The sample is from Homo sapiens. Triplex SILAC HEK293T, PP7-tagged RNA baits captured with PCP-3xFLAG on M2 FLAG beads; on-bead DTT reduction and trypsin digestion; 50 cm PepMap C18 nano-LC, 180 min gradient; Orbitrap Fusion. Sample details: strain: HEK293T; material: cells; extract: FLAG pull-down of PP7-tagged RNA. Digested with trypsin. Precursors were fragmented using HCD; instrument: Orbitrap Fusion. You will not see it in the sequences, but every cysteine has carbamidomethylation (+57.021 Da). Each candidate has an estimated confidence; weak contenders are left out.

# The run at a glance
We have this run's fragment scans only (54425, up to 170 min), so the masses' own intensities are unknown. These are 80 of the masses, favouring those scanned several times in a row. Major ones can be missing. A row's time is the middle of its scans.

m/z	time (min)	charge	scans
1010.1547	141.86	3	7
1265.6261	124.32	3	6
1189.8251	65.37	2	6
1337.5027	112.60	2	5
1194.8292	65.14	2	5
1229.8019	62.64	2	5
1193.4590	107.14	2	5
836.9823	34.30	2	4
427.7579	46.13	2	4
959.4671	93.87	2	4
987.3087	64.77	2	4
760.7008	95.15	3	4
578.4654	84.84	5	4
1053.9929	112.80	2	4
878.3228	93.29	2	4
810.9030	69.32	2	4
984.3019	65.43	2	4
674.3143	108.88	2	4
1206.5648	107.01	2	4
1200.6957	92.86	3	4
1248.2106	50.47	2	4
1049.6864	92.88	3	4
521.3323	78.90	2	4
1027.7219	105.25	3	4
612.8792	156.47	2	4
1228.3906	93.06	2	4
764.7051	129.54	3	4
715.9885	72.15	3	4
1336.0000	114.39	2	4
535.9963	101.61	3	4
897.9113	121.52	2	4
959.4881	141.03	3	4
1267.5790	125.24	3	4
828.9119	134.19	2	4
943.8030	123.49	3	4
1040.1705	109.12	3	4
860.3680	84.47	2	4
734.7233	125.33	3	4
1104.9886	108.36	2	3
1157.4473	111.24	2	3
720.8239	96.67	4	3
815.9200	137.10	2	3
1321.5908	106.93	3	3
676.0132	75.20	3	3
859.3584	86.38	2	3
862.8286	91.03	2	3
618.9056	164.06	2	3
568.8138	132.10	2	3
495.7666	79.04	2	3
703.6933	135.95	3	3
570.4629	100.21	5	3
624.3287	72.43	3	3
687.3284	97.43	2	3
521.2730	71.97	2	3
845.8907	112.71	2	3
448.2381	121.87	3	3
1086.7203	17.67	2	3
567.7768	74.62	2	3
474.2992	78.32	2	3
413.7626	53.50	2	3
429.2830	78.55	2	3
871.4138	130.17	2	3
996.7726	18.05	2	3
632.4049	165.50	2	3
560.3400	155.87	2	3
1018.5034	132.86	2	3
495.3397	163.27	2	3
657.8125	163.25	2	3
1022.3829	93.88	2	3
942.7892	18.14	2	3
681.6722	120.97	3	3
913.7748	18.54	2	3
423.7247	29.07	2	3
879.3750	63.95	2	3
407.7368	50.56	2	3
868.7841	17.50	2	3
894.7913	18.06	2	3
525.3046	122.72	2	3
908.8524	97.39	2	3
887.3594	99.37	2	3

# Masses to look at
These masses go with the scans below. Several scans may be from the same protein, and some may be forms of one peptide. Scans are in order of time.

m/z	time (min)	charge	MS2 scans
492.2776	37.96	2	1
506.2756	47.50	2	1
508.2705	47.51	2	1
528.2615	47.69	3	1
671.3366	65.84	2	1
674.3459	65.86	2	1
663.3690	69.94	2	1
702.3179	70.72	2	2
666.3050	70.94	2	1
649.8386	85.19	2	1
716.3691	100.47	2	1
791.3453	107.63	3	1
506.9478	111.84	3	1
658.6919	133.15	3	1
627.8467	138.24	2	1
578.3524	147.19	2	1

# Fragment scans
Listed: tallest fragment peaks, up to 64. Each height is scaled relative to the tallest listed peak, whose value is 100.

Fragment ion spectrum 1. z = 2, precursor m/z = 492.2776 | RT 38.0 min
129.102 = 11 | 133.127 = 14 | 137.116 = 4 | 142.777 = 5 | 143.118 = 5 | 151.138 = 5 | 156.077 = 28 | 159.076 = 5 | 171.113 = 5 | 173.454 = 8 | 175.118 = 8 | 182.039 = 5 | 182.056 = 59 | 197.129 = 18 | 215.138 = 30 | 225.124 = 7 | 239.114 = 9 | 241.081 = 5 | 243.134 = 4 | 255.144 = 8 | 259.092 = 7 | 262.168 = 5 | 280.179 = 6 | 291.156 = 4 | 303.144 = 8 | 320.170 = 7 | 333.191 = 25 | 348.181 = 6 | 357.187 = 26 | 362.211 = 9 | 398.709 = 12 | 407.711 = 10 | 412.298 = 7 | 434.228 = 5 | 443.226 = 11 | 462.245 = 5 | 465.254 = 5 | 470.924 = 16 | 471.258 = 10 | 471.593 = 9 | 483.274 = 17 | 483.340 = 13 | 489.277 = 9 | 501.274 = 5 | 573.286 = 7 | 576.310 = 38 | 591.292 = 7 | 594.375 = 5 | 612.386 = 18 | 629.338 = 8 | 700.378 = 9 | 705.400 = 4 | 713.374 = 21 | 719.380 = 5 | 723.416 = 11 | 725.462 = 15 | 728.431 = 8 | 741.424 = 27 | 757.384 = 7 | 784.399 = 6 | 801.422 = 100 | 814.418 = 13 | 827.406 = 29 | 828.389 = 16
Peaks accounted for:
| m/z | ion |
|---|---|
| 151.138 | y1 |
| 280.179 | y2 |
| 412.298 | y3 |
| 483.340 | y4 |
| 612.386 | y5 |
| 741.424 | y6 |
| 243.134 | b2 |
| 133.127 | y1-H2O |
| 262.168 | y2-H2O |
| 594.375 | y5-H2O |
| 723.416 | y6-H2O |
| 362.211 | y6-H2O++ |
| 225.124 | b2-H2O |
| 215.138 | a2 |
| 483.274 | precursor-H2O++ |
Proposed sequence: ELEEAK[Label:2H(4)]EK[Label:2H(4)]
How sure: confident, 99%
From: Nuclear cap-binding protein subunit 1 (NCBP1, Q09161)

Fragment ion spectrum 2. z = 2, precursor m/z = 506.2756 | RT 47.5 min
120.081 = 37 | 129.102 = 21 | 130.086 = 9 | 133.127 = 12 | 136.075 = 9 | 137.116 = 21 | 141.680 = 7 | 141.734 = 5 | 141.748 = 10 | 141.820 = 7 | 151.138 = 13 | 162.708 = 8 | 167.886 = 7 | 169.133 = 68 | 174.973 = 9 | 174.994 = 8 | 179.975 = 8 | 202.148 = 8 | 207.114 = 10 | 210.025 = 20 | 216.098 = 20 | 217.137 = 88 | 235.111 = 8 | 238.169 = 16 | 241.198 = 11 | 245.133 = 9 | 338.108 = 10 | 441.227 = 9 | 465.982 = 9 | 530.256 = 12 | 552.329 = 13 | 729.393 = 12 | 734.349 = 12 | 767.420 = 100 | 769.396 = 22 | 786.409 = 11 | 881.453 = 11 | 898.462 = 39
Peaks accounted for:
| m/z | ion |
|---|---|
| 151.138 | y1 |
| 238.169 | y2 |
| 552.329 | y5 |
| 767.420 | y7 |
| 898.462 | y8 |
| 245.133 | b2 |
| 133.127 | y1-H2O |
| 441.227 | y8-NH3++ |
| 217.137 | a2 |
| 216.098 | internal SQ |
Proposed sequence: IMSQSQVSK[Label:2H(4)]
How sure: confident, 99%
From: Double-strand break repair protein MRE11 (MRE11, P49959)

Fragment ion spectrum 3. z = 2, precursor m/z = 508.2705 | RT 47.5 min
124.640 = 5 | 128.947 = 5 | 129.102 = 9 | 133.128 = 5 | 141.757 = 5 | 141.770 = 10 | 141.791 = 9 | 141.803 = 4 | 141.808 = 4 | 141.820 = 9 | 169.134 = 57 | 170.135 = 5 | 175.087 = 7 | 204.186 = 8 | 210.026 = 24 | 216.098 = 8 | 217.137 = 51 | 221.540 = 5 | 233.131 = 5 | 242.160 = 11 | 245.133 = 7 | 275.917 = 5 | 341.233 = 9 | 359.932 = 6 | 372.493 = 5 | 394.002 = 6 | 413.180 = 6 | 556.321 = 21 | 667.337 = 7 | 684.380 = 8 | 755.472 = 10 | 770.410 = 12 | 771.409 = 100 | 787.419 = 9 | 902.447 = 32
Relative to scan 2, this peptide measures about 3.99 Da heavier. Shared peaks include scan 2's b2. Shifted by that mass: that scan's y2 to 242.160, y5 to 556.321, y7 to 771.409, y8 to 902.447.
Peaks accounted for:
| m/z | ion |
|---|---|
| 242.160 | y2 |
| 341.233 | y3 |
| 556.321 | y5 |
| 684.380 | y6 |
| 771.409 | y7 |
| 902.447 | y8 |
| 245.133 | b2 |
| 217.137 | a2 |
| 216.098 | internal SQ |
Proposed sequence: IMSQSQVSK[Label:13C(6)15N(2)]
How sure: confident, 99%
From: Double-strand break repair protein MRE11 (MRE11, P49959)

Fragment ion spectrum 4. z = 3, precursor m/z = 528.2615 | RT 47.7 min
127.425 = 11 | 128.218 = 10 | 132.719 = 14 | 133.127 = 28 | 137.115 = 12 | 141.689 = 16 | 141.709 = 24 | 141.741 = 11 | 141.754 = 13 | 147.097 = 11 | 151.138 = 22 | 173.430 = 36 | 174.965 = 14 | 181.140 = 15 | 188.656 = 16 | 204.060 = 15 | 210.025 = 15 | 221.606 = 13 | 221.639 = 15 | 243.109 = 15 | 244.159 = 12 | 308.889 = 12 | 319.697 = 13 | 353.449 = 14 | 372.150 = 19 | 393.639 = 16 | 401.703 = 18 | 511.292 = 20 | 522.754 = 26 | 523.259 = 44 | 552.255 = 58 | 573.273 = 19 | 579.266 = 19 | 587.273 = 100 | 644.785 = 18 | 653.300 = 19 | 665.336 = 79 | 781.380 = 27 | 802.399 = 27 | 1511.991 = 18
Peaks accounted for:
| m/z | ion |
|---|---|
| 151.138 | y1 |
| 781.380 | y6 |
| 552.255 | b4 |
| 665.336 | b5 |
| 802.399 | b6 |
| 401.703 | b6++ |
| 522.754 | b8++ |
| 587.273 | b9++ |
| 133.127 | y1-H2O |
| 372.150 | internal NQE |
Proposed sequence: R[Label:13C(6)]MEELHNQEMQK[Label:2H(4)]
How sure: confident, 99%
From: Splicing factor, proline- and glutamine-rich (SFPQ, P23246)

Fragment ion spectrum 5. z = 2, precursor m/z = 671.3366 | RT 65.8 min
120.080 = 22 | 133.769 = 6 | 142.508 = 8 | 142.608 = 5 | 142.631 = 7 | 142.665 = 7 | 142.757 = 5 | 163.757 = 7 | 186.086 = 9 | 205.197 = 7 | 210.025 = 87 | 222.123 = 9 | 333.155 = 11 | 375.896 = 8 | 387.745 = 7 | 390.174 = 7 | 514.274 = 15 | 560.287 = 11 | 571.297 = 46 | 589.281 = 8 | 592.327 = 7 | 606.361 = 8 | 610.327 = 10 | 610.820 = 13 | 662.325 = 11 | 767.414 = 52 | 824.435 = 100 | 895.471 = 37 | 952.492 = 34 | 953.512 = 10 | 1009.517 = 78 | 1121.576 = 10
Peaks accounted for:
| m/z | ion |
|---|---|
| 514.274 | y5 |
| 571.297 | y6 |
| 767.414 | y8 |
| 824.435 | y9 |
| 895.471 | y10 |
| 952.492 | y11 |
| 1009.517 | y12 |
| 333.155 | b3 |
| 390.174 | b4 |
| 589.281 | y14-NH3++ |
| 662.325 | precursor-H2O++ |
| 186.086 | internal GQ |
| 120.080 | imm(F) |
Proposed sequence: FGQGGAGPVGGQGPR
How sure: confident, 99%
From: Splicing factor, proline- and glutamine-rich (SFPQ, P23246)

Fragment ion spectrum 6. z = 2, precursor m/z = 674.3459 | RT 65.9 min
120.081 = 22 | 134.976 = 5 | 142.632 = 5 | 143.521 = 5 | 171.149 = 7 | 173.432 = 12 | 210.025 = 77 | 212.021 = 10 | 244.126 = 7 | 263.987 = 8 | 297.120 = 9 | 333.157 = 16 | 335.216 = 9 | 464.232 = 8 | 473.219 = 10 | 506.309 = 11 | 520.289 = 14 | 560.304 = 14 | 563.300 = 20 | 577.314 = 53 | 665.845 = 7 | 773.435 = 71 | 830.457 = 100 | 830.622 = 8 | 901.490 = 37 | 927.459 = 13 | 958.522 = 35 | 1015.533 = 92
Relative to scan 5, this peptide measures about 6.02 Da heavier. Recurring here: that scan's b3. Shifted by that mass: that scan's y5 to 520.289, y6 to 577.314, y8 to 773.435, y9 to 830.457, y10 to 901.490.
Peaks accounted for:
| m/z | ion |
|---|---|
| 335.216 | y3 |
| 520.289 | y5 |
| 577.314 | y6 |
| 773.435 | y8 |
| 830.457 | y9 |
| 901.490 | y10 |
| 958.522 | y11 |
| 1015.533 | y12 |
| 333.157 | b3 |
| 665.845 | precursor-NH3++ |
| 120.081 | imm(F) |
Proposed sequence: FGQGGAGPVGGQGPR[Label:13C(6)]
How sure: confident, 99%
From: Splicing factor, proline- and glutamine-rich (SFPQ, P23246)

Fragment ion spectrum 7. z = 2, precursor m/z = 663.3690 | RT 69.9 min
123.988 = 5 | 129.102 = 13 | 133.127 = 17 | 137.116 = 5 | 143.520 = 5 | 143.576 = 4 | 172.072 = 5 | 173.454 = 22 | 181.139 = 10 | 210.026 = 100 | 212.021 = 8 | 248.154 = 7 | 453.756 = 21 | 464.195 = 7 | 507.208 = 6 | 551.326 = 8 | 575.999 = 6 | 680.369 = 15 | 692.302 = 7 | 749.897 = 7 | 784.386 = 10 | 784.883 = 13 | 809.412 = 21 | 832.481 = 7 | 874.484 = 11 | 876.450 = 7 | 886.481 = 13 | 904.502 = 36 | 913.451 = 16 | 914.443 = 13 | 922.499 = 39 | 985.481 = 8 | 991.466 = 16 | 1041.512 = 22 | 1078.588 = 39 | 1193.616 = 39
Peaks accounted for:
| m/z | ion |
|---|---|
| 181.139 | y1 |
| 551.326 | y4 |
| 680.369 | y5 |
| 809.412 | y6 |
| 922.499 | y7 |
| 1078.588 | y9 |
| 1193.616 | y10 |
| 248.154 | b2 |
Proposed sequence: K[Label:2H(4)]DGVLEEQIER[Label:13C(6)]
How sure: confident, 99%
From: Nuclear cap-binding protein subunit 1 (NCBP1, Q09161)

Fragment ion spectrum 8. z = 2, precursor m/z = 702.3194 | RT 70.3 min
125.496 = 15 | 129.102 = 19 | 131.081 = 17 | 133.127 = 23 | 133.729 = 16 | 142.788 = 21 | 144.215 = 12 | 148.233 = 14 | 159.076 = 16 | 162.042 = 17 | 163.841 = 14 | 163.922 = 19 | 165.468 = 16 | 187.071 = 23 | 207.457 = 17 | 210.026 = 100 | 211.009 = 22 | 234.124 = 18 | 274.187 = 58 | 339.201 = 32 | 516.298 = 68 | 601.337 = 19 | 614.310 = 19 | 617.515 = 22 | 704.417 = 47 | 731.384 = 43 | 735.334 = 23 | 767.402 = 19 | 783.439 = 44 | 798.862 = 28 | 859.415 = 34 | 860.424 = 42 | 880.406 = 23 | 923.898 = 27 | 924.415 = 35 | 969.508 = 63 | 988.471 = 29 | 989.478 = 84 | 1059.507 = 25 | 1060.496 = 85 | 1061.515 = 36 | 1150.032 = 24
Peaks accounted for:
| m/z | ion |
|---|---|
| 339.201 | y3 |
| 601.337 | y5 |
| 859.415 | y7 |
| 988.471 | y8 |
| 1059.507 | y9 |
| 159.076 | b2 |
| 131.081 | a2 |
Proposed sequence: GTGEAEEEYVGPR[Label:13C(6)15N(4)]
How sure: likely, 80%
From: Bystin (BYSL, Q13895), if the peptide is right

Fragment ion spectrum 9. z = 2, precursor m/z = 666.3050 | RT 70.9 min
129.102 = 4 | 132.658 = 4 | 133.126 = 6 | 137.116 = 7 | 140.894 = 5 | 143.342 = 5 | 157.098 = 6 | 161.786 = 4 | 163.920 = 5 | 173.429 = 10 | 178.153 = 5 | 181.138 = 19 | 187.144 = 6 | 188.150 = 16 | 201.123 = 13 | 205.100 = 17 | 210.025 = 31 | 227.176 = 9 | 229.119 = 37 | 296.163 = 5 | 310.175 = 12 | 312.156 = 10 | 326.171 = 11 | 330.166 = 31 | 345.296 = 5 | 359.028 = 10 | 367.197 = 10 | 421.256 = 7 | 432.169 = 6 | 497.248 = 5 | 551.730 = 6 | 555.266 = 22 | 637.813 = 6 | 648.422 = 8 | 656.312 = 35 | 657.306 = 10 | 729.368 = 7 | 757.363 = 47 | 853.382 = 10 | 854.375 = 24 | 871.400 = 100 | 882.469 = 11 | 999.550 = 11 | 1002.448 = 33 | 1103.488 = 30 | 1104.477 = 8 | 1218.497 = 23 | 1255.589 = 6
Peaks accounted for:
| m/z | ion |
|---|---|
| 181.138 | y1 |
| 296.163 | y2 |
| 555.266 | y4 |
| 656.312 | y5 |
| 757.363 | y6 |
| 871.400 | y7 |
| 1002.448 | y8 |
| 1103.488 | y9 |
| 1218.497 | y10 |
| 229.119 | b2 |
| 330.166 | b3 |
| 853.382 | y7-H2O |
| 854.375 | y7-NH3 |
| 312.156 | b3-H2O |
| 201.123 | a2 |
| 657.306 | precursor-H2O++ |
Proposed sequence: LDTMNTTCVDR[Label:13C(6)]
How sure: confident, 99%
From: Nuclear cap-binding protein subunit 1 (NCBP1, Q09161)

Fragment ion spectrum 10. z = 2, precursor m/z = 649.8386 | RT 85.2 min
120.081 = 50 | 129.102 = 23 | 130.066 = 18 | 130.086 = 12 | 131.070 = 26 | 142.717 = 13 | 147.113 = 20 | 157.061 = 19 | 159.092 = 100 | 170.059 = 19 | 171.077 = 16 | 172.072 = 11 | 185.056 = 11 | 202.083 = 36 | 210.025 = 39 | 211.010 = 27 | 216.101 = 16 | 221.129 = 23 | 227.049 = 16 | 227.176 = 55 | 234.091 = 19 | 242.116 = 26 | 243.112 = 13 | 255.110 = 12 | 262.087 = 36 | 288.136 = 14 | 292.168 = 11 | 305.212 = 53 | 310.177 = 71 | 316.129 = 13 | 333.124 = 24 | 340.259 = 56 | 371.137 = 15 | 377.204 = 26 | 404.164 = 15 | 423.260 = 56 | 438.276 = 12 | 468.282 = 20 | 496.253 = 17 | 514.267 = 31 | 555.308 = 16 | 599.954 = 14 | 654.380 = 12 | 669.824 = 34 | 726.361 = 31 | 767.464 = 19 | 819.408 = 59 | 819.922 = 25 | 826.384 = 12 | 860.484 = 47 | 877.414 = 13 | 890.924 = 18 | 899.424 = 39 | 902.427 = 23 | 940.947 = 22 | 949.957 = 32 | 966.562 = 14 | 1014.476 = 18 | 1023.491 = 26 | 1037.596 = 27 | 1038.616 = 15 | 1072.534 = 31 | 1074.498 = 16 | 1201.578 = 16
Peaks accounted for:
| m/z | ion |
|---|---|
| 305.212 | y3 |
| 468.282 | y4 |
| 555.308 | y5 |
| 654.380 | y6 |
| 767.464 | y7 |
| 966.562 | y9 |
| 1037.596 | y10 |
| 262.087 | b2 |
| 333.124 | b3 |
| 404.164 | b4 |
| 726.361 | b7-H2O |
| 1074.498 | b10-NH3 |
| 234.091 | a2 |
Proposed sequence: TCAAQLVSYPGK[Label:2H(4)]
How sure: confident, 99%
From: Nuclear cap-binding protein subunit 1 (NCBP1, Q09161)

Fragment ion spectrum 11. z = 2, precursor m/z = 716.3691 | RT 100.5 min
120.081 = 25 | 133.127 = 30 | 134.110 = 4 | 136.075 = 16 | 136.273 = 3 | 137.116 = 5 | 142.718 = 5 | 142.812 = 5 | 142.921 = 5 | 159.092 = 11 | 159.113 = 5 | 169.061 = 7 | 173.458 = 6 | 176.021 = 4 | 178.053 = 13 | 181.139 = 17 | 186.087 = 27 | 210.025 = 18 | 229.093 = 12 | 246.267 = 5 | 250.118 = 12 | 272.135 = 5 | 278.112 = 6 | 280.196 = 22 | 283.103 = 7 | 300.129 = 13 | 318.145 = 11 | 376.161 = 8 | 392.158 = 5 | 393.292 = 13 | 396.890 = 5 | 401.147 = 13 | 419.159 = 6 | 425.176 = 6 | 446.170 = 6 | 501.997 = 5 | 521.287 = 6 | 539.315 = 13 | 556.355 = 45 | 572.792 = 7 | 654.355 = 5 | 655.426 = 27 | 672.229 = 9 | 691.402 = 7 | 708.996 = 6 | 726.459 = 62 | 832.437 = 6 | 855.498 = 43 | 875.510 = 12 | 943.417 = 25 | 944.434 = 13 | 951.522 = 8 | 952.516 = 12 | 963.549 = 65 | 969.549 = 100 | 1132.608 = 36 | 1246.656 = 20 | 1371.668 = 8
Peaks accounted for:
| m/z | ion |
|---|---|
| 181.139 | y1 |
| 393.292 | y3 |
| 556.355 | y4 |
| 655.426 | y5 |
| 726.459 | y6 |
| 855.498 | y7 |
| 969.549 | y8 |
| 1132.608 | y9 |
| 1246.656 | y10 |
| 186.087 | b2 |
| 300.129 | b3 |
| 951.522 | y8-H2O |
| 952.516 | y8-NH3 |
| 169.061 | b2-NH3 |
| 283.103 | b3-NH3 |
| 446.170 | b4-NH3 |
| 272.135 | a3 |
| 229.093 | internal NN |
| 250.118 | internal NY-CO |
| 278.112 | internal NY |
| 392.158 | internal NNY |
| 136.075 | imm(Y) |
Proposed sequence: ANNYNEAVYLVR[Label:13C(6)]
How sure: confident, 99%
From: Nuclear cap-binding protein subunit 1 (NCBP1, Q09161)

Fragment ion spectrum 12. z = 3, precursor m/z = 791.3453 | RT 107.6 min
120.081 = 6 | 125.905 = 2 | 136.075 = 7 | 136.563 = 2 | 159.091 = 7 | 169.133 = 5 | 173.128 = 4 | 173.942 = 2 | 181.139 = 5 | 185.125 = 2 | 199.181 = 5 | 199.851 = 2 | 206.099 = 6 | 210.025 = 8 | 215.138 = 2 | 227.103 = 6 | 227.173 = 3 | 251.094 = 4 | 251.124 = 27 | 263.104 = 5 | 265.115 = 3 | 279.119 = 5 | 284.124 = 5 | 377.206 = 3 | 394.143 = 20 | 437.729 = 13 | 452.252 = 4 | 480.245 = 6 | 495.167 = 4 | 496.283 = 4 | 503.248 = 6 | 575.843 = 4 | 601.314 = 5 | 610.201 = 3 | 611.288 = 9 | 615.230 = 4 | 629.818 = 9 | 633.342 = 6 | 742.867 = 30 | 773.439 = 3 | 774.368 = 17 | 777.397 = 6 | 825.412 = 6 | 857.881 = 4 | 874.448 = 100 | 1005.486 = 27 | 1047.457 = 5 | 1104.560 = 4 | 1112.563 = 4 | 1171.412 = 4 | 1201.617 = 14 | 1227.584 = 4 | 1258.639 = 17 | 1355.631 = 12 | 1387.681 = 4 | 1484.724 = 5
Peaks accounted for:
| m/z | ion |
|---|---|
| 181.139 | y1 |
| 496.283 | y4 |
| 633.342 | y5 |
| 777.397 | y7 |
| 874.448 | y8 |
| 437.729 | y8++ |
| 1005.486 | y9 |
| 503.248 | y9++ |
| 1104.560 | y10 |
| 1201.617 | y11 |
| 601.314 | y11++ |
| 1258.639 | y12 |
| 629.818 | y12++ |
| 1387.681 | y13 |
| 1484.724 | y14 |
| 742.867 | y14++ |
| 857.881 | y16++ |
| 1047.457 | y19++ |
| 279.119 | b2 |
| 394.143 | b3 |
| 1171.412 | b10 |
| 251.124 | a2 |
| 227.103 | internal PE |
| 263.104 | internal FD |
| 284.124 | internal PEG |
| 480.245 | internal PEGPV |
| 611.288 | internal PEGPVM |
| 120.081 | imm(F) |
| 136.075 | imm(Y) |
Proposed sequence: MFDYTDDPEGPVMPGSHSVER[Label:13C(6)]
How sure: confident, 99%
From: Nuclear cap-binding protein subunit 1 (NCBP1, Q09161)

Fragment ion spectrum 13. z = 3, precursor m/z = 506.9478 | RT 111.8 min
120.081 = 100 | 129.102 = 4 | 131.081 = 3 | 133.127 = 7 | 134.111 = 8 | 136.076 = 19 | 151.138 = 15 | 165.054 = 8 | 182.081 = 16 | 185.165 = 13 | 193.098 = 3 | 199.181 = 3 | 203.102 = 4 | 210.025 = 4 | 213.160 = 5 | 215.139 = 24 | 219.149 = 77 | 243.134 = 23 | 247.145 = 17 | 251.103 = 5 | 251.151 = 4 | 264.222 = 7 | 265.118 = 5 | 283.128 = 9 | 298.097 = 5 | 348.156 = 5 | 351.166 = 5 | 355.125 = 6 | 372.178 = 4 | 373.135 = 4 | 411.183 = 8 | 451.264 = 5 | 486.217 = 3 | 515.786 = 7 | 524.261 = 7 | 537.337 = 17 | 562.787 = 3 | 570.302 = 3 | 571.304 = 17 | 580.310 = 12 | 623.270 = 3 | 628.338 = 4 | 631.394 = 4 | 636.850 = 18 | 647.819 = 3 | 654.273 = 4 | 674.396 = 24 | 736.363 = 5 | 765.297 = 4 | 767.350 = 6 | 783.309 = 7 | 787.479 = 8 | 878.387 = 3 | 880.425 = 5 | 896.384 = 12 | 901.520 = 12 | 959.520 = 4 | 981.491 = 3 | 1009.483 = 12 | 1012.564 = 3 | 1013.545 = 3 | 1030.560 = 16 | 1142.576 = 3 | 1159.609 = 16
Peaks accounted for:
| m/z | ion |
|---|---|
| 151.138 | y1 |
| 264.222 | y2 |
| 537.337 | y4 |
| 674.396 | y5 |
| 787.479 | y6 |
| 901.520 | y7 |
| 451.264 | y7++ |
| 1030.560 | y8 |
| 515.786 | y8++ |
| 1159.609 | y9 |
| 580.310 | y9++ |
| 636.850 | y10++ |
| 247.145 | b2 |
| 133.127 | y1-H2O |
| 134.111 | y1-NH3 |
| 1012.564 | y8-H2O |
| 1013.545 | y8-NH3 |
| 1142.576 | y9-NH3 |
| 571.304 | y9-H2O++ |
| 628.338 | y10-NH3++ |
| 219.149 | a2 |
| 185.165 | internal VI-CO |
| 213.160 | internal VI |
| 215.139 | internal IE-CO |
| 243.134 | internal IE |
| 251.151 | internal LH |
| 298.097 | internal HC |
| 355.125 | internal EEN-H2O |
| 372.178 | internal IEE |
| 373.135 | internal EEN |
| 411.183 | internal LHC |
| 486.217 | internal IEEN |
| 524.261 | internal LHCI |
| 120.081 | imm(F) |
Proposed sequence: FVIEENLHCIIK[Label:2H(4)]
How sure: confident, 99%
From: Nuclear cap-binding protein subunit 1 (NCBP1, Q09161)

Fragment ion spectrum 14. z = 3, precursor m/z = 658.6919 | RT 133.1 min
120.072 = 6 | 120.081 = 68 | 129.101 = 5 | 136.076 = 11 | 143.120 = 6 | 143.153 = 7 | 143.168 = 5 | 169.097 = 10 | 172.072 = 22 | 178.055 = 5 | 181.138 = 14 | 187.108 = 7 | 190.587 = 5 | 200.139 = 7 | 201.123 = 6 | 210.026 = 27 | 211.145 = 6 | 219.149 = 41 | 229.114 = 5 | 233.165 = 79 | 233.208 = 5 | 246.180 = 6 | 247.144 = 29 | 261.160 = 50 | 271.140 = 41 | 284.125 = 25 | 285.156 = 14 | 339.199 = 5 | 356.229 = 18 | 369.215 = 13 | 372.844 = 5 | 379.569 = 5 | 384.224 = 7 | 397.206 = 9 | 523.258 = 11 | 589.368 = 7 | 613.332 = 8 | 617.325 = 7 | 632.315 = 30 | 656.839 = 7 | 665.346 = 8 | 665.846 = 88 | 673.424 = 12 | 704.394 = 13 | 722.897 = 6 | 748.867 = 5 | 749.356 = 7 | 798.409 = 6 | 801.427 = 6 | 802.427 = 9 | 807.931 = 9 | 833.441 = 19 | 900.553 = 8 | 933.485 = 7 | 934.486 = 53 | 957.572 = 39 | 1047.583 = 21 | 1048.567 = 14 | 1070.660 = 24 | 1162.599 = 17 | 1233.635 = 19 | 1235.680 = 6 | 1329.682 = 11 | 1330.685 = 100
Peaks accounted for:
| m/z | ion |
|---|---|
| 181.138 | y1 |
| 589.368 | y4 |
| 704.394 | y5 |
| 833.441 | y6 |
| 934.486 | y7 |
| 1047.583 | y8 |
| 1162.599 | y9 |
| 1233.635 | y10 |
| 617.325 | y10++ |
| 1330.685 | y11 |
| 665.846 | y11++ |
| 807.931 | y14++ |
| 261.160 | b2 |
| 656.839 | y11-H2O++ |
| 233.165 | a2 |
| 169.097 | internal PA |
| 172.072 | internal GN |
| 211.145 | internal LP |
| 219.149 | internal FV-CO |
| 247.144 | internal FV |
| 271.140 | internal VGN |
| 284.125 | internal PAD |
| 285.156 | internal GNL |
| 384.224 | internal VGNL |
| 397.206 | internal LPAD |
| 120.081 | imm(F) |
Proposed sequence: LFVGNLPADITEDEFK[Label:2H(4)]R[Label:13C(6)]
How sure: confident, 99%
From: Splicing factor, proline- and glutamine-rich (SFPQ, P23246)

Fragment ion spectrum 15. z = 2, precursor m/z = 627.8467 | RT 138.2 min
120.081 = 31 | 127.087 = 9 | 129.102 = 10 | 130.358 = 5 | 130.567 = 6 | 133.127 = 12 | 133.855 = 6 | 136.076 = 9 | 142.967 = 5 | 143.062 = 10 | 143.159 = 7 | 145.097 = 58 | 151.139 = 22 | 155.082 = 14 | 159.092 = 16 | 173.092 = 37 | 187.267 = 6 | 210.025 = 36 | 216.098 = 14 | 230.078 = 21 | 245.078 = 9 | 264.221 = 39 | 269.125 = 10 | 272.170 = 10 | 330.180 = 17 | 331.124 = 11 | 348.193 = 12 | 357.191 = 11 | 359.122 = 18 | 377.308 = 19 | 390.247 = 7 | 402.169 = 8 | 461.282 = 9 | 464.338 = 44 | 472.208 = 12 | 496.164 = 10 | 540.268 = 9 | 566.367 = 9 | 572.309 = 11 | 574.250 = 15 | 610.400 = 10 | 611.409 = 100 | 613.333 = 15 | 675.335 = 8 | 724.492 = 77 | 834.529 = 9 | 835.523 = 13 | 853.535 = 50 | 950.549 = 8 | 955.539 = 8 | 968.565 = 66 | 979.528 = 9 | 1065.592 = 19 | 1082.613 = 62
Peaks accounted for:
| m/z | ion |
|---|---|
| 151.139 | y1 |
| 264.221 | y2 |
| 377.308 | y3 |
| 464.338 | y4 |
| 611.409 | y5 |
| 724.492 | y6 |
| 853.535 | y7 |
| 968.565 | y8 |
| 1082.613 | y9 |
| 173.092 | b2 |
| 402.169 | b4 |
| 133.127 | y1-H2O |
| 835.523 | y7-H2O |
| 950.549 | y8-H2O |
| 1065.592 | y9-NH3 |
| 155.082 | b2-H2O |
| 269.125 | b3-H2O |
| 145.097 | a2 |
| 216.098 | internal TN |
| 230.078 | internal ND |
| 245.078 | internal DE |
| 330.180 | internal IFS-H2O |
| 331.124 | internal TND |
| 348.193 | internal IFS |
| 359.122 | internal NDE |
| 472.208 | internal NDEI |
| 120.081 | imm(F) |
Proposed sequence: ATNDEIFSILK[Label:2H(4)]
How sure: confident, 99%
From: Nuclear cap-binding protein subunit 1 (NCBP1, Q09161)

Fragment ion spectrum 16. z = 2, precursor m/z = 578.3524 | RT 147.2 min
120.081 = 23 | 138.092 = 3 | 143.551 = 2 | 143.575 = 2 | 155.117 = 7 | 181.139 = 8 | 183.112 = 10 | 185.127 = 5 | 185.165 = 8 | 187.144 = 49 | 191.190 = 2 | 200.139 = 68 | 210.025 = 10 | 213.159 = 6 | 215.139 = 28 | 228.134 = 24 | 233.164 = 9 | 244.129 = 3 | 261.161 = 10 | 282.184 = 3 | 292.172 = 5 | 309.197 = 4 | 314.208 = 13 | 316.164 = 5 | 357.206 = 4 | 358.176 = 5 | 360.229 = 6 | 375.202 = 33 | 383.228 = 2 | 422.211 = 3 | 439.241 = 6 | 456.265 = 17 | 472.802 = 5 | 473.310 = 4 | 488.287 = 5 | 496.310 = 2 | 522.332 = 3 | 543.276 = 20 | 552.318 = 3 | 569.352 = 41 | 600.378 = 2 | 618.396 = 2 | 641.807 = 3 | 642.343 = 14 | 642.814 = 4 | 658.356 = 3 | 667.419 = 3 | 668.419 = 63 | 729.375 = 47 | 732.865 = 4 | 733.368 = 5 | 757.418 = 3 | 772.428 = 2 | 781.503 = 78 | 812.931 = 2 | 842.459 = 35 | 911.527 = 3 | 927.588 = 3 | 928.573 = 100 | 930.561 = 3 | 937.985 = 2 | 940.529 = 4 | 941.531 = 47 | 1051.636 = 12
Peaks accounted for:
| m/z | ion |
|---|---|
| 181.139 | y1 |
| 309.197 | y2 |
| 456.265 | y3 |
| 569.352 | y4 |
| 668.419 | y5 |
| 781.503 | y6 |
| 928.573 | y7 |
| 228.134 | b2 |
| 375.202 | b3 |
| 488.287 | b4 |
| 292.172 | y2-NH3 |
| 439.241 | y3-NH3 |
| 552.318 | y4-NH3 |
| 358.176 | b3-NH3 |
| 200.139 | a2 |
| 185.165 | internal LV-CO |
| 213.159 | internal LV |
| 233.164 | internal LF-CO |
| 261.161 | internal LF |
| 360.229 | internal FLV |
| 473.310 | internal LFLV |
| 120.081 | imm(F) |
Proposed sequence: NLFLVIFQR[Label:13C(6)]
How sure: confident, 99%
From: Nuclear cap-binding protein subunit 1 (NCBP1, Q09161)

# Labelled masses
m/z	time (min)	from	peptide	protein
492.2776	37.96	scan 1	ELEEAK[Label:2H(4)]EK[Label:2H(4)]	NCBP1
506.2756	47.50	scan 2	IMSQSQVSK[Label:2H(4)]	MRE11
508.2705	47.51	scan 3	IMSQSQVSK[Label:13C(6)15N(2)]	MRE11
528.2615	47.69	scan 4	R[Label:13C(6)]MEELHNQEMQK[Label:2H(4)]	SFPQ
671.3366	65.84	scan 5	FGQGGAGPVGGQGPR	SFPQ
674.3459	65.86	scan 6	FGQGGAGPVGGQGPR[Label:13C(6)]	SFPQ
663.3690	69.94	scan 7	K[Label:2H(4)]DGVLEEQIER[Label:13C(6)]	NCBP1
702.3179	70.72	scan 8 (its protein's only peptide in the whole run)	GTGEAEEEYVGPR[Label:13C(6)15N(4)] (uncertain)	BYSL, if the peptide is right (rests on one peptide)
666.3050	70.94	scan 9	LDTMNTTCVDR[Label:13C(6)]	NCBP1
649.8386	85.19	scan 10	TCAAQLVSYPGK[Label:2H(4)]	NCBP1
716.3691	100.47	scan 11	ANNYNEAVYLVR[Label:13C(6)]	NCBP1
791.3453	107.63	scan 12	MFDYTDDPEGPVMPGSHSVER[Label:13C(6)]	NCBP1
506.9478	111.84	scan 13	FVIEENLHCIIK[Label:2H(4)]	NCBP1
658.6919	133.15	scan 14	LFVGNLPADITEDEFK[Label:2H(4)]R[Label:13C(6)]	SFPQ
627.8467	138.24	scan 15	ATNDEIFSILK[Label:2H(4)]	NCBP1
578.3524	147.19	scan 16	NLFLVIFQR[Label:13C(6)]	NCBP1

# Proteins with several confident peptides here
- Scans 1, 7, 9, 10, 11, 12, 13, 15 and 16: 9 peptides of Nuclear cap-binding protein subunit 1 (NCBP1, Q09161). These scans cover residues 118-129, 291-323, 331-342, 402-412, 512-522, 658-665, 684-694 and 708-716 of its 790 residues.
- Scans 4, 5, 6 and 14: 3 peptides of Splicing factor, proline- and glutamine-rich (SFPQ, P23246). These scans cover residues 299-315, 548-559 and 667-681 of its 707 residues.